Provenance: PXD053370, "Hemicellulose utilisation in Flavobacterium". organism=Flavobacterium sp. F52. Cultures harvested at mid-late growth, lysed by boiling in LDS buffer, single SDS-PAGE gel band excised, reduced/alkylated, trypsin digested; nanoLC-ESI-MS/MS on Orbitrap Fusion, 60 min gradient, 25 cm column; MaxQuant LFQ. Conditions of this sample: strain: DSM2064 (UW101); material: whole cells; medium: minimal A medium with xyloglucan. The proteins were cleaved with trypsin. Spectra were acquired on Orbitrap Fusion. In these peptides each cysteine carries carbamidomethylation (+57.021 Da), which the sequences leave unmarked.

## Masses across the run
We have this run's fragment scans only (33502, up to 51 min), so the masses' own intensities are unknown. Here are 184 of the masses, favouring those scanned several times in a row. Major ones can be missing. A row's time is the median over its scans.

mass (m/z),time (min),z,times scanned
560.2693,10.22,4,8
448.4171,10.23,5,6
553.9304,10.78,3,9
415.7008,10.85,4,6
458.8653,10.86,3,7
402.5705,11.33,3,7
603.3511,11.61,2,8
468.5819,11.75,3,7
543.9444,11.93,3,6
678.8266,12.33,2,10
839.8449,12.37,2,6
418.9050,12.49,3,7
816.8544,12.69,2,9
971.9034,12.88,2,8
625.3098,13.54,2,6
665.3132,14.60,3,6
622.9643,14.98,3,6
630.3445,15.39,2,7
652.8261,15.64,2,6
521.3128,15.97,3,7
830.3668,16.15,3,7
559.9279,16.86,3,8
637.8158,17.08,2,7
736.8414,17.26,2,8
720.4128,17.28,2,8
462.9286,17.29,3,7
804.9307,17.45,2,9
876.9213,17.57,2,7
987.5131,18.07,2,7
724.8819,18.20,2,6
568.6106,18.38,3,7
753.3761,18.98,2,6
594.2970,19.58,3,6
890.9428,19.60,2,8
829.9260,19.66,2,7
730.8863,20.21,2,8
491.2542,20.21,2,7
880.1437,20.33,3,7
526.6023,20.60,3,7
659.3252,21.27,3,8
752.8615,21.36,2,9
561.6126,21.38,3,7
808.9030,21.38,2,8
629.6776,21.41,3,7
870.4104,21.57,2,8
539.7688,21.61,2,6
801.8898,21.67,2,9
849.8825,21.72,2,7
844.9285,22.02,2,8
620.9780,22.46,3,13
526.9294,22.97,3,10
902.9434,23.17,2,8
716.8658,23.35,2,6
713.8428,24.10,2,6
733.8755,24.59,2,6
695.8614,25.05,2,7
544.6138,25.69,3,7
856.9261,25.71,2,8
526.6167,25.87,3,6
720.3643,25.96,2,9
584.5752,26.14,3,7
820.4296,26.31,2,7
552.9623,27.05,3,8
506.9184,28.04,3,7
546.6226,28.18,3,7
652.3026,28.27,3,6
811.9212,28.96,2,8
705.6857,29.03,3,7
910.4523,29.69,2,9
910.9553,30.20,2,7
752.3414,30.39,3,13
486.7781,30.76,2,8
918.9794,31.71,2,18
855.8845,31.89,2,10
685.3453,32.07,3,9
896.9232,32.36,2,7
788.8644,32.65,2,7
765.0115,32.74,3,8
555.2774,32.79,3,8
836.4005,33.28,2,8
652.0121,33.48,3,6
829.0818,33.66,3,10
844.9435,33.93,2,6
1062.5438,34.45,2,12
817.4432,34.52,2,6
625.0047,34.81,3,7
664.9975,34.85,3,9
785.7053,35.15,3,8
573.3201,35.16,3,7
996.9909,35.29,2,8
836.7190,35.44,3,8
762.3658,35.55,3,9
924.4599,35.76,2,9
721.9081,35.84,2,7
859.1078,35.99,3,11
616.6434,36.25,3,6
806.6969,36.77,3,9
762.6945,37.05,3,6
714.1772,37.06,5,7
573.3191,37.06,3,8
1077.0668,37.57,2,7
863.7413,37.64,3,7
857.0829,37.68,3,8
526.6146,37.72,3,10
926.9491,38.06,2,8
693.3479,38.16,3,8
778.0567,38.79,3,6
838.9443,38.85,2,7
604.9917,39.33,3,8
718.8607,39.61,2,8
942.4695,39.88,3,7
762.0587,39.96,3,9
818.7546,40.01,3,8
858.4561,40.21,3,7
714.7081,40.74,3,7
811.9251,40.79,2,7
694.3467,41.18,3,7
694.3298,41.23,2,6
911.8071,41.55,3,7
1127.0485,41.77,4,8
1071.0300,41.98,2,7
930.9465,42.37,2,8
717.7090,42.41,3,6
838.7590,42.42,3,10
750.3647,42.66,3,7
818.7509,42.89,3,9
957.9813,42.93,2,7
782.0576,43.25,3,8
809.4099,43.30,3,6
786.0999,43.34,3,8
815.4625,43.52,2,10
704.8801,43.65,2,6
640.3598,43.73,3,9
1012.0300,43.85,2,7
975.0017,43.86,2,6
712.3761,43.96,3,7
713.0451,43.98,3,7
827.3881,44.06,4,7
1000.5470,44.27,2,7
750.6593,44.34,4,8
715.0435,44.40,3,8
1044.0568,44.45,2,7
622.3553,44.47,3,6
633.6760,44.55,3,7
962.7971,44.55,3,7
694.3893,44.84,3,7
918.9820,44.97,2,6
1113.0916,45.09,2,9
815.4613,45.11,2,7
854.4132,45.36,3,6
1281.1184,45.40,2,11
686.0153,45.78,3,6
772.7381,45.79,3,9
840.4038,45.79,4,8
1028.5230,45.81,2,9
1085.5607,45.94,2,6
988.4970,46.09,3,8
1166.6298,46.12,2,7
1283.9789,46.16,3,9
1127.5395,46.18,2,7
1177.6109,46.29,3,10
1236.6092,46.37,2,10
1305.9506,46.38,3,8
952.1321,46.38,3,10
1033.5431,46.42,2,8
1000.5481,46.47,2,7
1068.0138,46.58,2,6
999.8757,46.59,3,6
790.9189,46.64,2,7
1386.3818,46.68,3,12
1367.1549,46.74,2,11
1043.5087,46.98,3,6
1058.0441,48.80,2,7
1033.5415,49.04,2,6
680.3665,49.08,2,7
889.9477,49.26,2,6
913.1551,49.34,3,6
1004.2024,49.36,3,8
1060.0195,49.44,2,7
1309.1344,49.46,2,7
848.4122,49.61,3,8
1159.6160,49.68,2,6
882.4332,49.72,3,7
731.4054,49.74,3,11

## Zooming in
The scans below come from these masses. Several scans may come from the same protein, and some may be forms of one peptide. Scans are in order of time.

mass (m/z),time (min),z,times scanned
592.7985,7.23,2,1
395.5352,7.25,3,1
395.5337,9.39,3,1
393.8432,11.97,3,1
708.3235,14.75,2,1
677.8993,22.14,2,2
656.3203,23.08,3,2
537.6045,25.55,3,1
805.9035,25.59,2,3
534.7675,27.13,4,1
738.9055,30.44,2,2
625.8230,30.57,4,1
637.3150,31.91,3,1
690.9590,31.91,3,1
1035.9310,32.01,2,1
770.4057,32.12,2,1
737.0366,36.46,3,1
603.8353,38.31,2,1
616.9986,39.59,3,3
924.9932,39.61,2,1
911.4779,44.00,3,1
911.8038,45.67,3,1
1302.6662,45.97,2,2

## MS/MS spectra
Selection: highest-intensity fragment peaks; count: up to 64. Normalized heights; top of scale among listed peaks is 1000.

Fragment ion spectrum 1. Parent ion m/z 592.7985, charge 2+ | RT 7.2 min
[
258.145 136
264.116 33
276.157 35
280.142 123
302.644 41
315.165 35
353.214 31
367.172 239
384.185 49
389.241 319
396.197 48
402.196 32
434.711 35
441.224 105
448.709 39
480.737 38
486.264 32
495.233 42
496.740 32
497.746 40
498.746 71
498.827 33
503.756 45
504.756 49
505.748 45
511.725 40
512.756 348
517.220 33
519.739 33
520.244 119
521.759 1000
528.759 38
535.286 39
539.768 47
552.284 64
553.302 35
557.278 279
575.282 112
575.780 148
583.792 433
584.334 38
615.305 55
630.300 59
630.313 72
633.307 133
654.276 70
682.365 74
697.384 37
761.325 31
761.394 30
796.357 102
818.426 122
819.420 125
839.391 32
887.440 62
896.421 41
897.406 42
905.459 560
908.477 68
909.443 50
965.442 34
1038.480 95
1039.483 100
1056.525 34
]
Ranking: {"AAHSGKEDLEK": "99%"}
Peak assignments:
* 521.759 = y9^2
* 905.459 = y8
* 583.792 = prec-18^2
* 512.756 = y9-18^2
* 389.241 = y3
* 557.278 = y10^2
* 367.172 = b4
* 258.145 = y2-18
* 633.307 = y5
* 280.142 = b3
* 818.426 = y7
* 796.357 = b8
* 1039.483 = b10 13C
* 1038.480 = b10
* 552.284 = b6
* 887.440 = y8-18
* 615.305 = y5-18
* 909.443 = b9
* 276.157 = y2
* 315.165 = GKE internal
* 519.739 = b10^2
* 402.196 = SGKE internal
* 486.264 = y4-18
* 761.394 = y6

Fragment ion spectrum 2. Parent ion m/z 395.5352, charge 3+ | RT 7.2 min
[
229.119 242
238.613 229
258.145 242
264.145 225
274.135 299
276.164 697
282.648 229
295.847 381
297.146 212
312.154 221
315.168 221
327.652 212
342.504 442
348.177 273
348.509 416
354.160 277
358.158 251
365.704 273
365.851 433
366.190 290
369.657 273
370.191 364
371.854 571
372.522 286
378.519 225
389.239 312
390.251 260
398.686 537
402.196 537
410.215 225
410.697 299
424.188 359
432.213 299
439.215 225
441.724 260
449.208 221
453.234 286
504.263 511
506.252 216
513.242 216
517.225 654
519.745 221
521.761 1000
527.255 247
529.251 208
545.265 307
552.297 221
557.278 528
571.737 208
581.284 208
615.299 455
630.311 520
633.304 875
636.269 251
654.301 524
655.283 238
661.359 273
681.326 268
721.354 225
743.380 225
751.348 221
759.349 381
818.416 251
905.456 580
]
Same neutral mass as scan 1, at another charge and at about the same time. Shared peaks include scan 1's b6, b10^2, y3, y5, y7, y8, y9^2 and y10^2.
Ranking: {"AAHSGKEDLEK": "99%"}
Peak assignments:
* 521.761 = y9^2
* 633.304 = y5
* 905.456 = y8
* 371.854 = y10^3
* 398.686 = b8^2
* 402.196 = SGKE internal
* 557.278 = y10^2
* 504.263 = y4
* 615.299 = y5-18
* 424.188 = b5
* 389.239 = y3
* 453.234 = y8^2
* 348.177 = y9^3
* 681.326 = b7
* 358.158 = EDL internal
* 818.416 = y7
* 258.145 = y2-18
* 410.215 = HSGK internal
* 743.380 = y6-18
* 315.168 = GKE internal
* 519.745 = b10^2
* 552.297 = b6
* 513.242 = y9-17^2

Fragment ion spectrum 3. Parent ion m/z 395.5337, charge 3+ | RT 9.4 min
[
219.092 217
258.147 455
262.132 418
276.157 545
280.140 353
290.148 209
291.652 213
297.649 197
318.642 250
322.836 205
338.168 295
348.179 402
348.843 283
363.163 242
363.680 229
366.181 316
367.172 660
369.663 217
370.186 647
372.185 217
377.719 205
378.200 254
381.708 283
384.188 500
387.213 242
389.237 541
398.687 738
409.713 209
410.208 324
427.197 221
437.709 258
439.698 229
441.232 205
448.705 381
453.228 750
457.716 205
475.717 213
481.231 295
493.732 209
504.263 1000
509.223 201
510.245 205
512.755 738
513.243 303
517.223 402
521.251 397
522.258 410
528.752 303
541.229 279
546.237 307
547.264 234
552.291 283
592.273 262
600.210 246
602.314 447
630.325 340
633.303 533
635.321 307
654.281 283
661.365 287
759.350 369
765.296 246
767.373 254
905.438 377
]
Same neutral mass as scan 1, at another charge, but 2 min later. Shared peaks include scan 1's b3, b4, b6, y2, y3 and y5.
Ranking: {"AAHSGKEDLEK": "99%"}
Peak assignments:
* 504.263 = y4
* 453.228 = y8^2
* 398.687 = b8^2
* 512.755 = y9-18^2
* 367.172 = b4
* 276.157 = y2
* 389.237 = y3
* 633.303 = y5
* 258.147 = y2-18
* 262.132 = b3-18
* 280.140 = b3
* 513.243 = y9-17^2
* 552.291 = b6
* 409.713 = y7^2

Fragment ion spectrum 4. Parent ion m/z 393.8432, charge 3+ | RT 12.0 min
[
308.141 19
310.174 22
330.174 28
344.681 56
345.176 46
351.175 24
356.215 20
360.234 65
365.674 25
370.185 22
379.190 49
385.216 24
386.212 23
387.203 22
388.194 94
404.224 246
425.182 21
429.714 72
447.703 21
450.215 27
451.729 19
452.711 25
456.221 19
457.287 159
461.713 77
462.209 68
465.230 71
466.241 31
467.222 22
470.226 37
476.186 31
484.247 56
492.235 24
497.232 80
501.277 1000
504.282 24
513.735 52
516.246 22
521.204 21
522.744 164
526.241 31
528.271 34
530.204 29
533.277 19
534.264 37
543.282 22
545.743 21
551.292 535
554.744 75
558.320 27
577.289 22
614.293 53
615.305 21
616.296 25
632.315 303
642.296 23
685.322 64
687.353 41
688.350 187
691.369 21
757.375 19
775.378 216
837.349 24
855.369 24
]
Ranking: {"ADAM[Oxidation]SHFGTAR": "99%"}
Peak assignments:
* 551.292 = y5
* 404.224 = y4
* 775.378 = y7
* 688.350 = y6
* 522.744 = y10-64^2
* 388.194 = y7^2
* 497.232 = y9^2
* 461.713 = y8^2
* 554.744 = y10^2
* 429.714 = y8-64^2
* 465.230 = y9-64^2
* 344.681 = y6^2
* 379.190 = y7-18^2
* 534.264 = y5-17
* 330.174 = y3-17
* 452.711 = y8-18^2
* 386.212 = y4-18
* 545.743 = y10-18^2
* 533.277 = y5-18
* 757.375 = y7-18
* 308.141 = y8^3

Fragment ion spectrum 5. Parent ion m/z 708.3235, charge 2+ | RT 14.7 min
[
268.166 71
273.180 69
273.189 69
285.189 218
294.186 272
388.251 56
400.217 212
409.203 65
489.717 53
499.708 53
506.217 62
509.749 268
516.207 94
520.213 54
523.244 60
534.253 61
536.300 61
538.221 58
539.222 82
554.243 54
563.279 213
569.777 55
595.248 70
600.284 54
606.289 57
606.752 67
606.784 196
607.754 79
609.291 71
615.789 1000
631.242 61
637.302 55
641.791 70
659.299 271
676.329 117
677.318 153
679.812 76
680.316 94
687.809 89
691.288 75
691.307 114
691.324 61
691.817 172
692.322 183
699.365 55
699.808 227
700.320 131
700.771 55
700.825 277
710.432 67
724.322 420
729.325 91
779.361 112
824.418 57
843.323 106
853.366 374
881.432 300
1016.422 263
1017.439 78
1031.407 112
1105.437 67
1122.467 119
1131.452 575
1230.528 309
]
Ranking: {"GKVDYESNNDFK": "99%"}
Peak assignments:
* 1131.452 = y9
* 724.322 = y6
* 853.366 = y7
* 1230.528 = y10
* 294.186 = y2
* 1016.422 = y8
* 699.808 = prec-17^2
* 285.189 = b3
* 563.279 = b5
* 400.217 = b4
* 692.322 = b6
* 1122.467 = b10
* 779.361 = b7
* 680.316 = y11^2 13C
* 679.812 = y11^2
* 268.166 = b3-17
* 606.752 = y10-18^2
* 1105.437 = b10-17
* 409.203 = y3
* 506.217 = y4-17
* 523.244 = y4
* 637.302 = y5
* 499.708 = y8-18^2

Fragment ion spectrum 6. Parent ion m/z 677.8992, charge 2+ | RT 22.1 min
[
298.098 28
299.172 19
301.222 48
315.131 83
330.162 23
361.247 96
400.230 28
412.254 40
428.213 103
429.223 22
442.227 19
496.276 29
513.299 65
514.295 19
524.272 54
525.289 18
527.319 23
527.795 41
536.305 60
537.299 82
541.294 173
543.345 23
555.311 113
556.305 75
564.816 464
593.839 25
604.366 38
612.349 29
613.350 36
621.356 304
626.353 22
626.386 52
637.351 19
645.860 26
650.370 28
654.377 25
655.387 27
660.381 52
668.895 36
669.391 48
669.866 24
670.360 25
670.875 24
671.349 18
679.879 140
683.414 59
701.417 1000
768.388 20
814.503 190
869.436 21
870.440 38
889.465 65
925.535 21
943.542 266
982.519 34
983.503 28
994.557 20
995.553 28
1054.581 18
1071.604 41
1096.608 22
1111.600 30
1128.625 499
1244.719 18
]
Ranking: {"IIGQEIPKDTIK": "99%"}
Peak assignments:
* 701.417 = y6
* 1128.625 = y10
* 564.816 = y10^2
* 621.356 = y11^2
* 943.542 = y8
* 814.503 = y7
* 541.294 = b5
* 555.311 = PKDTI internal
* 428.213 = IGQE internal
* 361.247 = y3
* 315.131 = GQE internal
* 556.305 = y10-17^2
* 513.299 = a5
* 536.305 = y9^2
* 683.414 = y6-18
* 524.272 = b5-17
* 626.386 = a6
* 669.391 = prec-17^2
* 527.795 = y9-17^2
* 1071.604 = y9
* 412.254 = b4
* 604.366 = y5
* 668.895 = prec-18^2
* 1111.600 = y10-17
* 612.349 = y11-18^2
* 654.377 = b6
* 925.535 = y8-18
* 994.557 = b9
* 637.351 = b6-17
* 299.172 = IGQ internal
* 442.227 = PKDT internal
* 1054.581 = y9-17

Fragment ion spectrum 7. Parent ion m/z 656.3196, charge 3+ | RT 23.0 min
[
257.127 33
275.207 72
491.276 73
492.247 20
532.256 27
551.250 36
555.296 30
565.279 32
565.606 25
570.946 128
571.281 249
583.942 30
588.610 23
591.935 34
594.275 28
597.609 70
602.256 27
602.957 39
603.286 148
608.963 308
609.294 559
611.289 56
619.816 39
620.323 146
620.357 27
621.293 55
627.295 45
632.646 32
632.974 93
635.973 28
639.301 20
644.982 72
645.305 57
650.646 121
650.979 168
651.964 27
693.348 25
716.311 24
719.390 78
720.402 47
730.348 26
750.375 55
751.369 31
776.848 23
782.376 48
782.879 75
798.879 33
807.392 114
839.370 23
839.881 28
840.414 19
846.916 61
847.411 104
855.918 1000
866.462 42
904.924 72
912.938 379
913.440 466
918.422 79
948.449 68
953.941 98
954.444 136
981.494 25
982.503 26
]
Ranking: {"AANPNNFEKDFVETDKK": "99%"}
Peak assignments:
* 855.918 = y14^2
* 609.294 = y15^3 13C
* 913.440 = y15^2 13C
* 912.938 = y15^2
* 608.963 = y15^3
* 571.281 = y14^3 13C
* 650.979 = prec-17^3 13C
* 620.323 = y5
* 570.946 = y14^3
* 650.646 = prec-17^3
* 807.392 = y13^2
* 847.411 = y14-17^2
* 719.390 = y6
* 491.276 = y4
* 275.207 = y2
* 948.449 = y16^2
* 846.916 = y14-18^2
* 750.375 = y12^2
* 866.462 = y7
* 619.816 = y10^2
* 551.250 = b10^2
* 257.127 = b3
* 798.879 = y13-17^2
* 632.646 = y16^3
* 555.296 = y9^2
* 602.256 = PNNFE internal
* 982.503 = y8 13C
* 730.348 = PNNFEK internal
* 693.348 = y11^2
* 981.494 = y8

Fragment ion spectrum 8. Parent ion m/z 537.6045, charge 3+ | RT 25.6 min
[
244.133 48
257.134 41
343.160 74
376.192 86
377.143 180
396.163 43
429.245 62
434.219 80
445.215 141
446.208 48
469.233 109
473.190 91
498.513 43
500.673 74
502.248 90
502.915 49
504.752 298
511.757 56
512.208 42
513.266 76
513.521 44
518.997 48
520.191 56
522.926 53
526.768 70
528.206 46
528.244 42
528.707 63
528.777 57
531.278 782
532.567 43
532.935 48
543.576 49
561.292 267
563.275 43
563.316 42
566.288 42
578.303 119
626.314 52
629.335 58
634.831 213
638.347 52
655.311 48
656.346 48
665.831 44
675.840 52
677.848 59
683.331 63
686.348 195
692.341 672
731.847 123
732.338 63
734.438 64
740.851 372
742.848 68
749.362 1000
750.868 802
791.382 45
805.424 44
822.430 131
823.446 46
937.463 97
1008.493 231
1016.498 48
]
Ranking: {"LNDFIADKYPGTEK": "99%"}
Peak assignments:
* 749.362 = y13^2
* 531.278 = y5
* 692.341 = y12^2
* 740.851 = y13-17^2
* 504.752 = y9^2
* 561.292 = y10^2
* 1008.493 = y9
* 634.831 = y11^2
* 377.143 = NDF internal
* 822.430 = y7
* 469.233 = y8^2
* 937.463 = y8
* 434.219 = y4
* 513.266 = y5-18
* 343.160 = b3
* 683.331 = y12-18^2
* 626.314 = y11-17^2
* 656.346 = b6-18
* 257.134 = y5-18^2

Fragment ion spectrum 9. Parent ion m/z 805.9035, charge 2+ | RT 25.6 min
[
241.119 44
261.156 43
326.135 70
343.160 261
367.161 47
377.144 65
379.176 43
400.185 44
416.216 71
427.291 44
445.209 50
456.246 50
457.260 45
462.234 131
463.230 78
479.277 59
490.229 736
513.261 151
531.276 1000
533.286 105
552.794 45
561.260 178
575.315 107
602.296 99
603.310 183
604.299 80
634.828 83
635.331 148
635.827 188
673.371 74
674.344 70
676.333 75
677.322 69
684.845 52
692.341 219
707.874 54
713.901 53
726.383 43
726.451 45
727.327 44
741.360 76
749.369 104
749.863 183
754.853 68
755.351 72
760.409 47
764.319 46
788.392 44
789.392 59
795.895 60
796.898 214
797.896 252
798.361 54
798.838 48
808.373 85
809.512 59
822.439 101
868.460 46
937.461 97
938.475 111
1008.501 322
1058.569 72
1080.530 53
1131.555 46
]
The same neutral mass as scan 8, in a different charge state and at about the same time. Recurring here: that scan's b3, y5, y7, y8, y9, y11^2, y12^2 and y13^2.
Ranking: {"LNDFIADKYPGTEK": "99%"}
Peak assignments:
* 531.276 = y5
* 490.229 = b4
* 1008.501 = y9
* 343.160 = b3
* 692.341 = y12^2
* 796.898 = prec-18^2
* 603.310 = b5
* 513.261 = y5-18
* 462.234 = a4
* 575.315 = a5
* 749.369 = y13^2
* 822.439 = y7
* 937.461 = y8
* 634.828 = y11^2
* 676.333 = y6-18
* 416.216 = y4-18
* 674.344 = b6
* 326.135 = b3-17
* 677.322 = y6-17
* 377.144 = NDF internal
* 789.392 = b7
* 1080.530 = b9

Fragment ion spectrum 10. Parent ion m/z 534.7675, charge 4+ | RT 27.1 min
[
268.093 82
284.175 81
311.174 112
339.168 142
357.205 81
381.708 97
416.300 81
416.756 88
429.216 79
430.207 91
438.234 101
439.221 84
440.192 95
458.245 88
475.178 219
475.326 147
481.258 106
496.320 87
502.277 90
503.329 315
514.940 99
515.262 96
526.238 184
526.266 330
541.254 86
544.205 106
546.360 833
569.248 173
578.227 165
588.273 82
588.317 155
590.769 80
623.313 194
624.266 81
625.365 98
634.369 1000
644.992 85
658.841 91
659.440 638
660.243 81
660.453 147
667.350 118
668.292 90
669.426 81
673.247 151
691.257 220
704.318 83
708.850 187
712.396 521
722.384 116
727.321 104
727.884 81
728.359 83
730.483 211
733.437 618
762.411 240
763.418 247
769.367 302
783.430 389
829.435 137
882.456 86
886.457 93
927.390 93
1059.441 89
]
Ranking: {"AYMNSVHPDYNNAIASLKK": "90%"}
Peak assignments:
* 546.360 = y5
* 659.440 = y6
* 730.483 = y7
* 475.326 = y4
* 667.350 = y12^2
* 658.841 = y12-17^2

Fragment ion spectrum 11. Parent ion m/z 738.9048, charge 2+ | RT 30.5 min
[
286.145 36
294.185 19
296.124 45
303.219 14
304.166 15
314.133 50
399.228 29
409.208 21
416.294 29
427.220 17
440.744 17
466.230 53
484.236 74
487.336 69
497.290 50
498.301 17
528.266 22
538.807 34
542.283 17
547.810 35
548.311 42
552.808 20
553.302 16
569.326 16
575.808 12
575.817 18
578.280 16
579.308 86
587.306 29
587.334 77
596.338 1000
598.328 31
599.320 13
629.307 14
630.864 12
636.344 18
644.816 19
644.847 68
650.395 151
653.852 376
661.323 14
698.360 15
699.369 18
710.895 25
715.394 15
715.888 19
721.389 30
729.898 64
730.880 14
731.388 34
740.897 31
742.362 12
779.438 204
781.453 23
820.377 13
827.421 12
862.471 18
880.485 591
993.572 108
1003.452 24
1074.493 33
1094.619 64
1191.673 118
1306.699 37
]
Ranking: {"GIDPTITEYALKR": "99%"}
Peak assignments:
* 596.338 = y10^2
* 880.485 = y7
* 653.852 = y11^2
* 779.438 = y6
* 650.395 = y5
* 1191.673 = y10
* 993.572 = y8
* 579.308 = b6-18
* 587.334 = y10-18^2
* 484.236 = b5
* 487.336 = y4
* 644.847 = y11-18^2
* 1094.619 = y9
* 729.898 = prec-18^2
* 466.230 = b5-18
* 497.290 = y8^2
* 314.133 = DPT internal
* 296.124 = DPT-18 internal
* 548.311 = y9^2 13C
* 1306.699 = y11
* 286.145 = b3
* 547.810 = y9^2
* 538.807 = y9-18^2
* 416.294 = y3
* 862.471 = y7-18
* 542.283 = PTITE internal
* 427.220 = IDPT internal
* 440.744 = y7^2
* 698.360 = b7
* 827.421 = b8

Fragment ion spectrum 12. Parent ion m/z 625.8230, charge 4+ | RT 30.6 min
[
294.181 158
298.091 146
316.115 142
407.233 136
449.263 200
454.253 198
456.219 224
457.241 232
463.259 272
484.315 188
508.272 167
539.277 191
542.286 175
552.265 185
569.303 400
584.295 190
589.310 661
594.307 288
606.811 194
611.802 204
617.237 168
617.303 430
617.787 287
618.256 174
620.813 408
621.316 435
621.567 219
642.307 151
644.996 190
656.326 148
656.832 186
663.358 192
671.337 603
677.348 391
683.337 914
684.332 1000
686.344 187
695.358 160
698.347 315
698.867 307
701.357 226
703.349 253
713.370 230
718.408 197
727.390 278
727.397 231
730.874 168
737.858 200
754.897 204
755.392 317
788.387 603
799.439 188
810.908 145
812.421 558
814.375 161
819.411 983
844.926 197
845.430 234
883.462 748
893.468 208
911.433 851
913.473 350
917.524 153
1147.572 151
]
Ranking: {"VRPSEDKIDAEIAYNKYDVFK": "99%"}
Peak assignments:
* 684.332 = b6
* 671.337 = y5
* 788.387 = y13^2
* 812.421 = b7
* 621.316 = prec-18^4
* 620.813 = b11^2
* 569.303 = b5
* 677.348 = b12^2
* 913.473 = y7
* 463.259 = b8^2
* 703.349 = b18^3
* 845.430 = y14^2 13C
* 457.241 = y7^2
* 621.567 = prec-17^4
* 611.802 = b11-18^2
* 454.253 = b8-18^2
* 844.926 = y14^2
* 799.439 = y6
* 686.344 = y11-18^2
* 730.874 = y12^2
* 508.272 = y4
* 695.358 = y11^2
* 294.181 = y2
* 1147.572 = y9
* 316.115 = DAE internal

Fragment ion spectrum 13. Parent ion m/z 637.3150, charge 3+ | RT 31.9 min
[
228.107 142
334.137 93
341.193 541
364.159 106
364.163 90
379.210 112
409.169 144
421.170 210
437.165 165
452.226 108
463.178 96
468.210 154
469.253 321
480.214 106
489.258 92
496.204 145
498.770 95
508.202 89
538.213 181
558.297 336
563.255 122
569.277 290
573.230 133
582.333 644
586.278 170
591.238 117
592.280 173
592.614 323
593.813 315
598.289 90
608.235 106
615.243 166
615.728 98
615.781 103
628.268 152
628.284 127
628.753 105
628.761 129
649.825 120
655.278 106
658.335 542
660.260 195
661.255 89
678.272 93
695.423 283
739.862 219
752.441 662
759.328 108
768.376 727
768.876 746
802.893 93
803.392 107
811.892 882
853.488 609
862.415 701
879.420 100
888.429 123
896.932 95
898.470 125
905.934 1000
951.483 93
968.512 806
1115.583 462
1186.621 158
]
Ranking: {"VSTSGYEAFDTGLLQHGK": "99%"}
Peak assignments:
* 905.934 = y17^2
* 811.892 = y15^2
* 968.512 = y9
* 768.876 = y14^2 13C
* 768.376 = y14^2
* 862.415 = y16^2
* 752.441 = y7
* 582.333 = y5
* 853.488 = y8
* 658.335 = y12^2
* 341.193 = y3
* 1115.583 = y10
* 558.297 = y10^2
* 469.253 = y4
* 593.813 = y11^2
* 695.423 = y6
* 739.862 = y13^2
* 421.170 = GYEA internal
* 437.165 = SGYE internal
* 1186.621 = y11
* 409.169 = TSGY internal
* 649.825 = y12-17^2
* 379.210 = LQH internal
* 452.226 = y4-17
* 803.392 = y15-18^2 13C
* 896.932 = y17-18^2
* 802.893 = y15-18^2
* 951.483 = y9-17
* 334.137 = AFD internal

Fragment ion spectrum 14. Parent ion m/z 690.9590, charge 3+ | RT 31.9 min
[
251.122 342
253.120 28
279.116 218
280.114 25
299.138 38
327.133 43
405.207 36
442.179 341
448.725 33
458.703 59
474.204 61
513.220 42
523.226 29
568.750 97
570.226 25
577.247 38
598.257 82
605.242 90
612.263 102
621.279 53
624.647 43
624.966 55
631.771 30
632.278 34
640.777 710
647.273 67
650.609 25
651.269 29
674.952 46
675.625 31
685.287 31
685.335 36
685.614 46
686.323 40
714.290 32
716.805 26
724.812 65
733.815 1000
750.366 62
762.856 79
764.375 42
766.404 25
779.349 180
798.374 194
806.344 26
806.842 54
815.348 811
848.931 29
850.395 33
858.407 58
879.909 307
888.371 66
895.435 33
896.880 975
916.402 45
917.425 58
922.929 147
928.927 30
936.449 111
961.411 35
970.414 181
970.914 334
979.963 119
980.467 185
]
Ranking: {"MFYYWGSGYHSATDTER": "99%"}
Peak assignments:
* 733.815 = y13^2
* 896.880 = y15^2
* 815.348 = y14^2
* 640.777 = y12^2
* 251.122 = a2
* 442.179 = b3
* 970.914 = y16^2 13C
* 279.116 = b2
* 970.414 = y16^2
* 779.349 = y7
* 612.263 = y11^2
* 568.750 = y10^2
* 605.242 = b4
* 598.257 = y15^3
* 647.273 = y16^3
* 888.371 = y15-17^2
* 724.812 = y13-18^2
* 458.703 = y8^2
* 806.842 = y14-17^2
* 621.279 = y5
* 916.402 = y8
* 327.133 = YY internal
* 577.247 = a4
* 299.138 = YY-28 internal
* 405.207 = y3
* 961.411 = y16-18^2
* 632.278 = y12-18^2 13C
* 685.287 = prec-17^3
* 631.771 = y12-18^2
* 806.344 = y14-18^2

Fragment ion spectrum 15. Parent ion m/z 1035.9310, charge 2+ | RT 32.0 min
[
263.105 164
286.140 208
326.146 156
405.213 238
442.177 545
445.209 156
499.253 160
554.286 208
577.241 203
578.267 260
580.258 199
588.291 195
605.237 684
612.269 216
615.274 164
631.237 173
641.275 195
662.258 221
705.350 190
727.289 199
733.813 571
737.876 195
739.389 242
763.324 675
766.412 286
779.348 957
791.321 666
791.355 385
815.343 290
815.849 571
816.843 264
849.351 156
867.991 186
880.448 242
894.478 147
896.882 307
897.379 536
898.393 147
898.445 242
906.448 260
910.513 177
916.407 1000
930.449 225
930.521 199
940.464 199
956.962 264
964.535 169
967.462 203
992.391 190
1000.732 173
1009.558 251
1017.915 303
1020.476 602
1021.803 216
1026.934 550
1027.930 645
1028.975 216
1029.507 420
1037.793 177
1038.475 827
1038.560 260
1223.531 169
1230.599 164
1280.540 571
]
Same neutral mass as scan 14, at another charge and at about the same time. Recurring here: scan 14's b4, y3, y7, y8, y11^2, y13^2, y14^2 and y15^2.
Ranking: {"MFYYWGSGYHSATDTER": "99%"}
Peak assignments:
* 916.407 = y8
* 779.348 = y7
* 605.237 = b4
* 763.324 = a5
* 791.321 = b5
* 733.813 = y13^2
* 1280.540 = y12
* 1026.934 = prec-18^2
* 442.177 = b3
* 897.379 = y15^2 13C
* 896.882 = y15^2
* 815.343 = y14^2
* 405.213 = y3
* 612.269 = y11^2
* 577.241 = a4
* 992.391 = b8
* 1223.531 = y11
* 898.393 = y8-18

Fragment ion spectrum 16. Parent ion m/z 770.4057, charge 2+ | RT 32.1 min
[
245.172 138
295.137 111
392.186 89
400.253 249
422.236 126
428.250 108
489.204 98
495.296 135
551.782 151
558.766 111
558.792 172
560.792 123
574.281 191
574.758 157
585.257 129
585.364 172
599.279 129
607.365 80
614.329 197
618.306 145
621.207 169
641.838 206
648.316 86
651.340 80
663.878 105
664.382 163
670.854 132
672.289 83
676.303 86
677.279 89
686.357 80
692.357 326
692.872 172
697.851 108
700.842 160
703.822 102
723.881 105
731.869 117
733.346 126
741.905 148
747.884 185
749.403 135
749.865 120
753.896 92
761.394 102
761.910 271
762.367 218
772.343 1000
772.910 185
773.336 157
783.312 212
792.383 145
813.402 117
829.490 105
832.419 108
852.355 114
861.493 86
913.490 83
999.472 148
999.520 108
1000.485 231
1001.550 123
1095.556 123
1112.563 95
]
Ranking: {"GVTGILYDDSMLKK": "90%"}
Peak assignments:
* 692.357 = y12^2
* 761.910 = prec-17^2
* 400.253 = a5
* 641.838 = y11^2
* 741.905 = y13^2
* 999.472 = y8
* 1095.556 = y9-17
* 428.250 = b5
* 761.394 = prec-18^2
* 1112.563 = y9

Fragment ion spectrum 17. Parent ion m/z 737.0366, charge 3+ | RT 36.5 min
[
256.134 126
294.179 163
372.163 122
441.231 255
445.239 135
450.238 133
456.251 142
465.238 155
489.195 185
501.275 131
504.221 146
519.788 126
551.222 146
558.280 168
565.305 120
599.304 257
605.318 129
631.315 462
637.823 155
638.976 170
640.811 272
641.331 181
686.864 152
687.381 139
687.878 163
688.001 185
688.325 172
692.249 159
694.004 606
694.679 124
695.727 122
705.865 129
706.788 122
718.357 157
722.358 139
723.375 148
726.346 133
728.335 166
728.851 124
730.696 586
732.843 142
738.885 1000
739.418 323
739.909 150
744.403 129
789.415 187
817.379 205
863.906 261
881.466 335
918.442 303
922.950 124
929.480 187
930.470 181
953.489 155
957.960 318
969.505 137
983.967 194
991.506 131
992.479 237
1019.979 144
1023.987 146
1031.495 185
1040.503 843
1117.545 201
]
Ranking: {"KPEEFWNQYRKEALDQK": "45%"}
Peak assignments:
* 631.315 = b5
* 992.479 = y15^2
* 817.379 = b6
* 983.967 = y15-17^2

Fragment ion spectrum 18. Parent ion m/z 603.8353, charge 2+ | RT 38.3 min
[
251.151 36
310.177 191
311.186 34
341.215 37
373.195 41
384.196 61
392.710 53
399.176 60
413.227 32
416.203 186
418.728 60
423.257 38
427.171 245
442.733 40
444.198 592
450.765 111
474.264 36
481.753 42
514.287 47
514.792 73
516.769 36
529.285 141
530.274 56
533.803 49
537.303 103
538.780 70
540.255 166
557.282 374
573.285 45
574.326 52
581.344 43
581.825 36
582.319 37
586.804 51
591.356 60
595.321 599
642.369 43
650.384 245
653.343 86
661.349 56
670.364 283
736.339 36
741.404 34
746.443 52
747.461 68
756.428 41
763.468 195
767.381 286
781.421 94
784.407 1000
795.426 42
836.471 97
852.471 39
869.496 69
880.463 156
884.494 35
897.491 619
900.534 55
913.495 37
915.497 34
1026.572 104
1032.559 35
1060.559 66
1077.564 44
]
Ranking: {"QLDSLLNIYK": "95%"}
Peak assignments:
* 784.407 = b7
* 897.491 = b8
* 595.321 = prec-17^2
* 444.198 = b4
* 557.282 = b5
* 767.381 = b7-17
* 670.364 = b6
* 650.384 = y5
* 427.171 = b4-17
* 763.468 = y6
* 310.177 = y2
* 540.255 = b5-17
* 880.463 = b8-17
* 537.303 = y4
* 653.343 = b6-17
* 1060.559 = b9
* 746.443 = y6-17
* 423.257 = y3
* 341.215 = LLN internal
* 474.264 = y8-18^2
* 1032.559 = a9

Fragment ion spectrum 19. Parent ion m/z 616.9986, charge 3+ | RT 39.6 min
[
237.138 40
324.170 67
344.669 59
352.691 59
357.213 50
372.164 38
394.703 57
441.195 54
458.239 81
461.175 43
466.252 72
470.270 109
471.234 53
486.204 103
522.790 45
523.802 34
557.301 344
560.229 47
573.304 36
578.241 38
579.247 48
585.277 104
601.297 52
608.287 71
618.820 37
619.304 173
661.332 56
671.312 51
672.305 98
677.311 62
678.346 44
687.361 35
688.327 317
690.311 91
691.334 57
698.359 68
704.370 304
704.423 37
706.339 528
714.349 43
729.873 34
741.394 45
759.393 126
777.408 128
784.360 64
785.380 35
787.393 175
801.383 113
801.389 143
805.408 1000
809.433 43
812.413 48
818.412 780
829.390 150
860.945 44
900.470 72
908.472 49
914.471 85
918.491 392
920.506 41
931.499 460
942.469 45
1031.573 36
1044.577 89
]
Ranking: {"KVEDFSVLLNFSHVSK": "99%"}
Peak assignments:
* 805.408 = b7
* 818.412 = y7
* 706.339 = b6
* 931.499 = y8
* 918.491 = b8
* 557.301 = y5
* 688.327 = b6-18
* 704.370 = y6
* 787.393 = b7-18
* 619.304 = b5
* 801.389 = y7-17
* 777.408 = a7
* 470.270 = y4
* 486.204 = NFSH internal
* 1044.577 = y9
* 914.471 = y8-17
* 466.252 = y8^2
* 900.470 = b8-18
* 344.669 = b6-18^2
* 352.691 = y6^2
* 471.234 = FSHV internal
* 601.297 = b5-18
* 357.213 = b3
* 522.790 = y9^2
* 678.346 = a6
* 860.945 = y15^2
* 372.164 = FSH internal
* 573.304 = b10^2
* 1031.573 = b9

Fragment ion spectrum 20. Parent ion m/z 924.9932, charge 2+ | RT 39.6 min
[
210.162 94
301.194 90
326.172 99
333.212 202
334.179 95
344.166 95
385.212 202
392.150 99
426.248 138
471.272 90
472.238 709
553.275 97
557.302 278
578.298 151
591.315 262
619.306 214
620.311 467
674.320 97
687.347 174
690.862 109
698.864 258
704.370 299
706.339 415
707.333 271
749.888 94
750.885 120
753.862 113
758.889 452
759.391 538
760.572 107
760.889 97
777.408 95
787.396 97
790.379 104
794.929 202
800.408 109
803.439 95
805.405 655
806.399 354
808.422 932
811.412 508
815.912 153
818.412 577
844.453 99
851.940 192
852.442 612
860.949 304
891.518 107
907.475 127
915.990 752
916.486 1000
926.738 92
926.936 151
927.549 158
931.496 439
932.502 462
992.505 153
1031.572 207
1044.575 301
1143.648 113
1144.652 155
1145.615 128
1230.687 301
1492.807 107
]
Same neutral mass as scan 19, in a different charge state and at about the same time. Shared peaks include that scan's b7, b9, y5, y6, y7, y8, y9 and y15^2.
Ranking: {"KVEDFSVLLNFSHVSK": "99%"}
Peak assignments:
* 916.486 = prec-17^2
* 808.422 = b14^2
* 915.990 = prec-18^2
* 472.238 = b4
* 805.405 = b7
* 818.412 = y7
* 759.391 = b13^2 13C
* 811.412 = y14^2
* 932.502 = y8 13C
* 758.889 = b13^2
* 931.496 = y8
* 706.339 = b6
* 860.949 = y15^2
* 1044.575 = y9
* 1230.687 = y11
* 704.370 = y6
* 557.302 = y5
* 591.315 = a5
* 619.306 = b5
* 1031.572 = b9
* 333.212 = y3
* 851.940 = b15^2
* 687.347 = y6-17
* 1144.652 = y10 13C
* 1145.615 = b10
* 1143.648 = y10
* 800.408 = y7-18
* 787.396 = b7-18
* 777.408 = a7
* 210.162 = b2-18
* 749.888 = b13-18^2

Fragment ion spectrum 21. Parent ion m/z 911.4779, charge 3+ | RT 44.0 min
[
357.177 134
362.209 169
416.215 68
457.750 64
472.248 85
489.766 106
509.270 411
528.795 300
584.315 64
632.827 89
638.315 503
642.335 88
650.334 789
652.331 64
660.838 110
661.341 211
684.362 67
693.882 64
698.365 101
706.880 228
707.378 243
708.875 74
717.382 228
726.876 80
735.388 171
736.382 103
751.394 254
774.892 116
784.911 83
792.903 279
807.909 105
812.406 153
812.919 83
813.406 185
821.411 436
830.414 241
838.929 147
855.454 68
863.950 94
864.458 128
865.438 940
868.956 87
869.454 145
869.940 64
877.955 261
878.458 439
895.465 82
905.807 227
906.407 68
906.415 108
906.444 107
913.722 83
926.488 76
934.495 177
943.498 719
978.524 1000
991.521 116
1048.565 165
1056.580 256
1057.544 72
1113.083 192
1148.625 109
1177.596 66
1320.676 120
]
Ranking: {"KVWSNSGAIIQDLGDGILNLEFQSK": "99%"}
Peak assignments:
* 978.524 = y8
* 865.438 = y7
* 650.334 = b12^2
* 943.498 = b9
* 638.315 = y5
* 878.458 = b17^2 13C
* 821.411 = b16^2
* 509.270 = y4
* 528.795 = b10^2
* 792.903 = b15^2
* 877.955 = b17^2
* 1056.580 = b10
* 751.394 = y6
* 707.378 = b13^2 13C
* 830.414 = b8
* 706.880 = b13^2
* 717.382 = y13^2
* 905.807 = prec-17^3
* 934.495 = b18^2
* 735.388 = b14^2
* 812.406 = b8-18
* 838.929 = y15^2
* 869.454 = b17-18^2 13C
* 357.177 = IQD internal
* 1320.676 = y12
* 774.892 = y14^2
* 991.521 = b19^2
* 660.838 = y12^2
* 1148.625 = y10
* 489.766 = y8^2
* 698.365 = b13-17^2
* 868.956 = b17-18^2
* 472.248 = b9^2
* 895.465 = y16^2
* 726.876 = b14-17^2
* 708.875 = y13-17^2
* 1177.596 = b22-17^2
* 584.315 = b11-17^2
* 652.331 = y12-17^2

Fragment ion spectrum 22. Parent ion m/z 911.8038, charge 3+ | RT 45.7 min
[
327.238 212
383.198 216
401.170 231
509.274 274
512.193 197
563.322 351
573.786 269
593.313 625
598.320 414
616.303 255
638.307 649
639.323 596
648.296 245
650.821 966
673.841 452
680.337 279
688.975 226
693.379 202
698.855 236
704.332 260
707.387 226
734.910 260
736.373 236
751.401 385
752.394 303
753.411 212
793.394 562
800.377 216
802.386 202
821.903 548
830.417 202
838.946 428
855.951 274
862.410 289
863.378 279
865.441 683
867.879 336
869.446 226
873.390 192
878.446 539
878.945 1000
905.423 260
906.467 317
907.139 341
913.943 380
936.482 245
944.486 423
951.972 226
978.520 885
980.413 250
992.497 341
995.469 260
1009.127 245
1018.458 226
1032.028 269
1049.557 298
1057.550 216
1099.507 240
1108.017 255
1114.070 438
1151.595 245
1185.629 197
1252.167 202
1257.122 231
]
Against scan 21, the neutral mass is about 0.98 Da heavier. Shared peaks include that scan's y4, y5, y6, y7 and y8. Moved by the same mass, divided by the ion's charge: that scan's b9 to 944.486, b10 to 1057.550, b12^2 to 650.821, b15^2 to 793.394, b16^2 to 821.903.
Ranking: {"KVWSN[Deamidated]SGAIIQDLGDGILNLEFQSK": "90%"}
Peak assignments:
* 878.945 = b17^2 13C
* 650.821 = b12^2
* 978.520 = y8
* 865.441 = y7
* 638.307 = y5
* 593.313 = b11^2
* 793.394 = b15^2
* 821.903 = b16^2
* 878.446 = b17^2
* 944.486 = b9
* 751.401 = y6
* 509.274 = y4
* 616.303 = b5
* 1151.595 = y22-18^2
* 698.855 = b13-17^2
* 869.446 = b17-18^2
* 1057.550 = b10
* 830.417 = y15-17^2
* 1185.629 = b11

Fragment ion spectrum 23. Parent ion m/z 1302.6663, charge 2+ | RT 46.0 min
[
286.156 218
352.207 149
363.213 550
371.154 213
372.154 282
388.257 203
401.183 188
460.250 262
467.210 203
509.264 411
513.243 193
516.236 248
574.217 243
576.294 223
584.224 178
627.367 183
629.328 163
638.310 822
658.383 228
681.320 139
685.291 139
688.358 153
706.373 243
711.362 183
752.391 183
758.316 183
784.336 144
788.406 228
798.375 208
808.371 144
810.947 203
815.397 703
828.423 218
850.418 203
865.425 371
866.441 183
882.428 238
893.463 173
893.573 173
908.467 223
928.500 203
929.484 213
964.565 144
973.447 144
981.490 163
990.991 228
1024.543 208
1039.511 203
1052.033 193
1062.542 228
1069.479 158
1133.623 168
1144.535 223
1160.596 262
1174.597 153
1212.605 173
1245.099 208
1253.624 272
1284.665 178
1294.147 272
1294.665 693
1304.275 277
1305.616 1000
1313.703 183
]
Compared with scan 21, this peptide measures about 128.09 Da lighter. Shared peaks include scan 21's y4, y5 and y7. Moved by the same mass: that scan's b9 to 815.397 (b8 here), b10 to 928.500 (b9 here).
Ranking: {"VWSNSGAIIQDLGDGILNLEFQSK": "90%"}
Peak assignments:
* 638.310 = y5
* 815.397 = b8
* 509.264 = y4
* 865.425 = y7
* 1294.147 = prec-17^2
* 286.156 = b2
* 798.375 = b8-17
* 928.500 = b9
* 1039.511 = b10-17
* 1284.665 = b12
* 685.291 = b7-17

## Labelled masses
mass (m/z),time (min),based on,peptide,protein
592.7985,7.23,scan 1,AAHSGKEDLEK,-
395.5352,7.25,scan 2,AAHSGKEDLEK,-
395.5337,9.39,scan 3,AAHSGKEDLEK,-
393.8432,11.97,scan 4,ADAM[Oxidation]SHFGTAR,pheT
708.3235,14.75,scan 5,GKVDYESNNDFK,Cytochrome c-type biogenesis protein CcsB (A0ABY0LMU4)
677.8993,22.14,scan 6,IIGQEIPKDTIK,pheT
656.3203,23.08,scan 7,AANPNNFEKDFVETDKK,Cytochrome c-type biogenesis protein CcsB (A0ABY0LMU4)
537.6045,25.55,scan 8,LNDFIADKYPGTEK,Cytochrome c-type biogenesis protein CcsB (A0ABY0LMU4)
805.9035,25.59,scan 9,LNDFIADKYPGTEK,Cytochrome c-type biogenesis protein CcsB (A0ABY0LMU4)
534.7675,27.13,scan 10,AYMNSVHPDYNNAIASLKK,-
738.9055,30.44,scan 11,GIDPTITEYALKR,pheT
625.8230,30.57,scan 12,VRPSEDKIDAEIAYNKYDVFK,Cytochrome c-type biogenesis protein CcsB (A0ABY0LMU4)
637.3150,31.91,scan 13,VSTSGYEAFDTGLLQHGK,3-hydroxyacyl-CoA dehydrogenase (A0A444W4Y8)
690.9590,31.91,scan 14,MFYYWGSGYHSATDTER,-
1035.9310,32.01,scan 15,MFYYWGSGYHSATDTER,-
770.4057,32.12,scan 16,GVTGILYDDSMLKK,-
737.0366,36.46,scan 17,KPEEFWNQYRKEALDQK (only a guess),-
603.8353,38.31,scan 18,QLDSLLNIYK,a variant or close relative of Cytochrome c-type biogenesis protein CcsB (A0ABY0LMU4)
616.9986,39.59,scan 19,KVEDFSVLLNFSHVSK,pheT
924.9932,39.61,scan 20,KVEDFSVLLNFSHVSK,pheT
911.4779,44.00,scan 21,KVWSNSGAIIQDLGDGILNLEFQSK,3-hydroxyacyl-CoA dehydrogenase (A0A444W4Y8)
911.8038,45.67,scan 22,KVWSN[Deamidated]SGAIIQDLGDGILNLEFQSK,3-hydroxyacyl-CoA dehydrogenase (A0A444W4Y8)
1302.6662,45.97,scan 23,VWSNSGAIIQDLGDGILNLEFQSK,3-hydroxyacyl-CoA dehydrogenase (A0A444W4Y8)

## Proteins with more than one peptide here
- Scans 4, 6, 11, 19 and 20: 4 peptides of Phenylalanine--tRNA ligase beta subunit (pheT, A0AAC9D3I0, Flavobacterium anhuiense). These scans cover residues 175-185, 376-388 and 412-439 of its 806 residues.
- Scans 5, 7, 8, 9, 12 and 18: 5 peptides of Cytochrome c-type biogenesis protein CcsB (SAMN02927916_1943, A0ABY0LMU4, Flavobacterium anhuiense) or of its close relatives.
- Scans 13, 21, 22 and 23: 3 peptides of 3-hydroxyacyl-CoA dehydrogenase (NU08_0372, A0A444W4Y8, Flavobacterium anhuiense). These scans cover residues 476-500 and 656-673 of its 796 residues.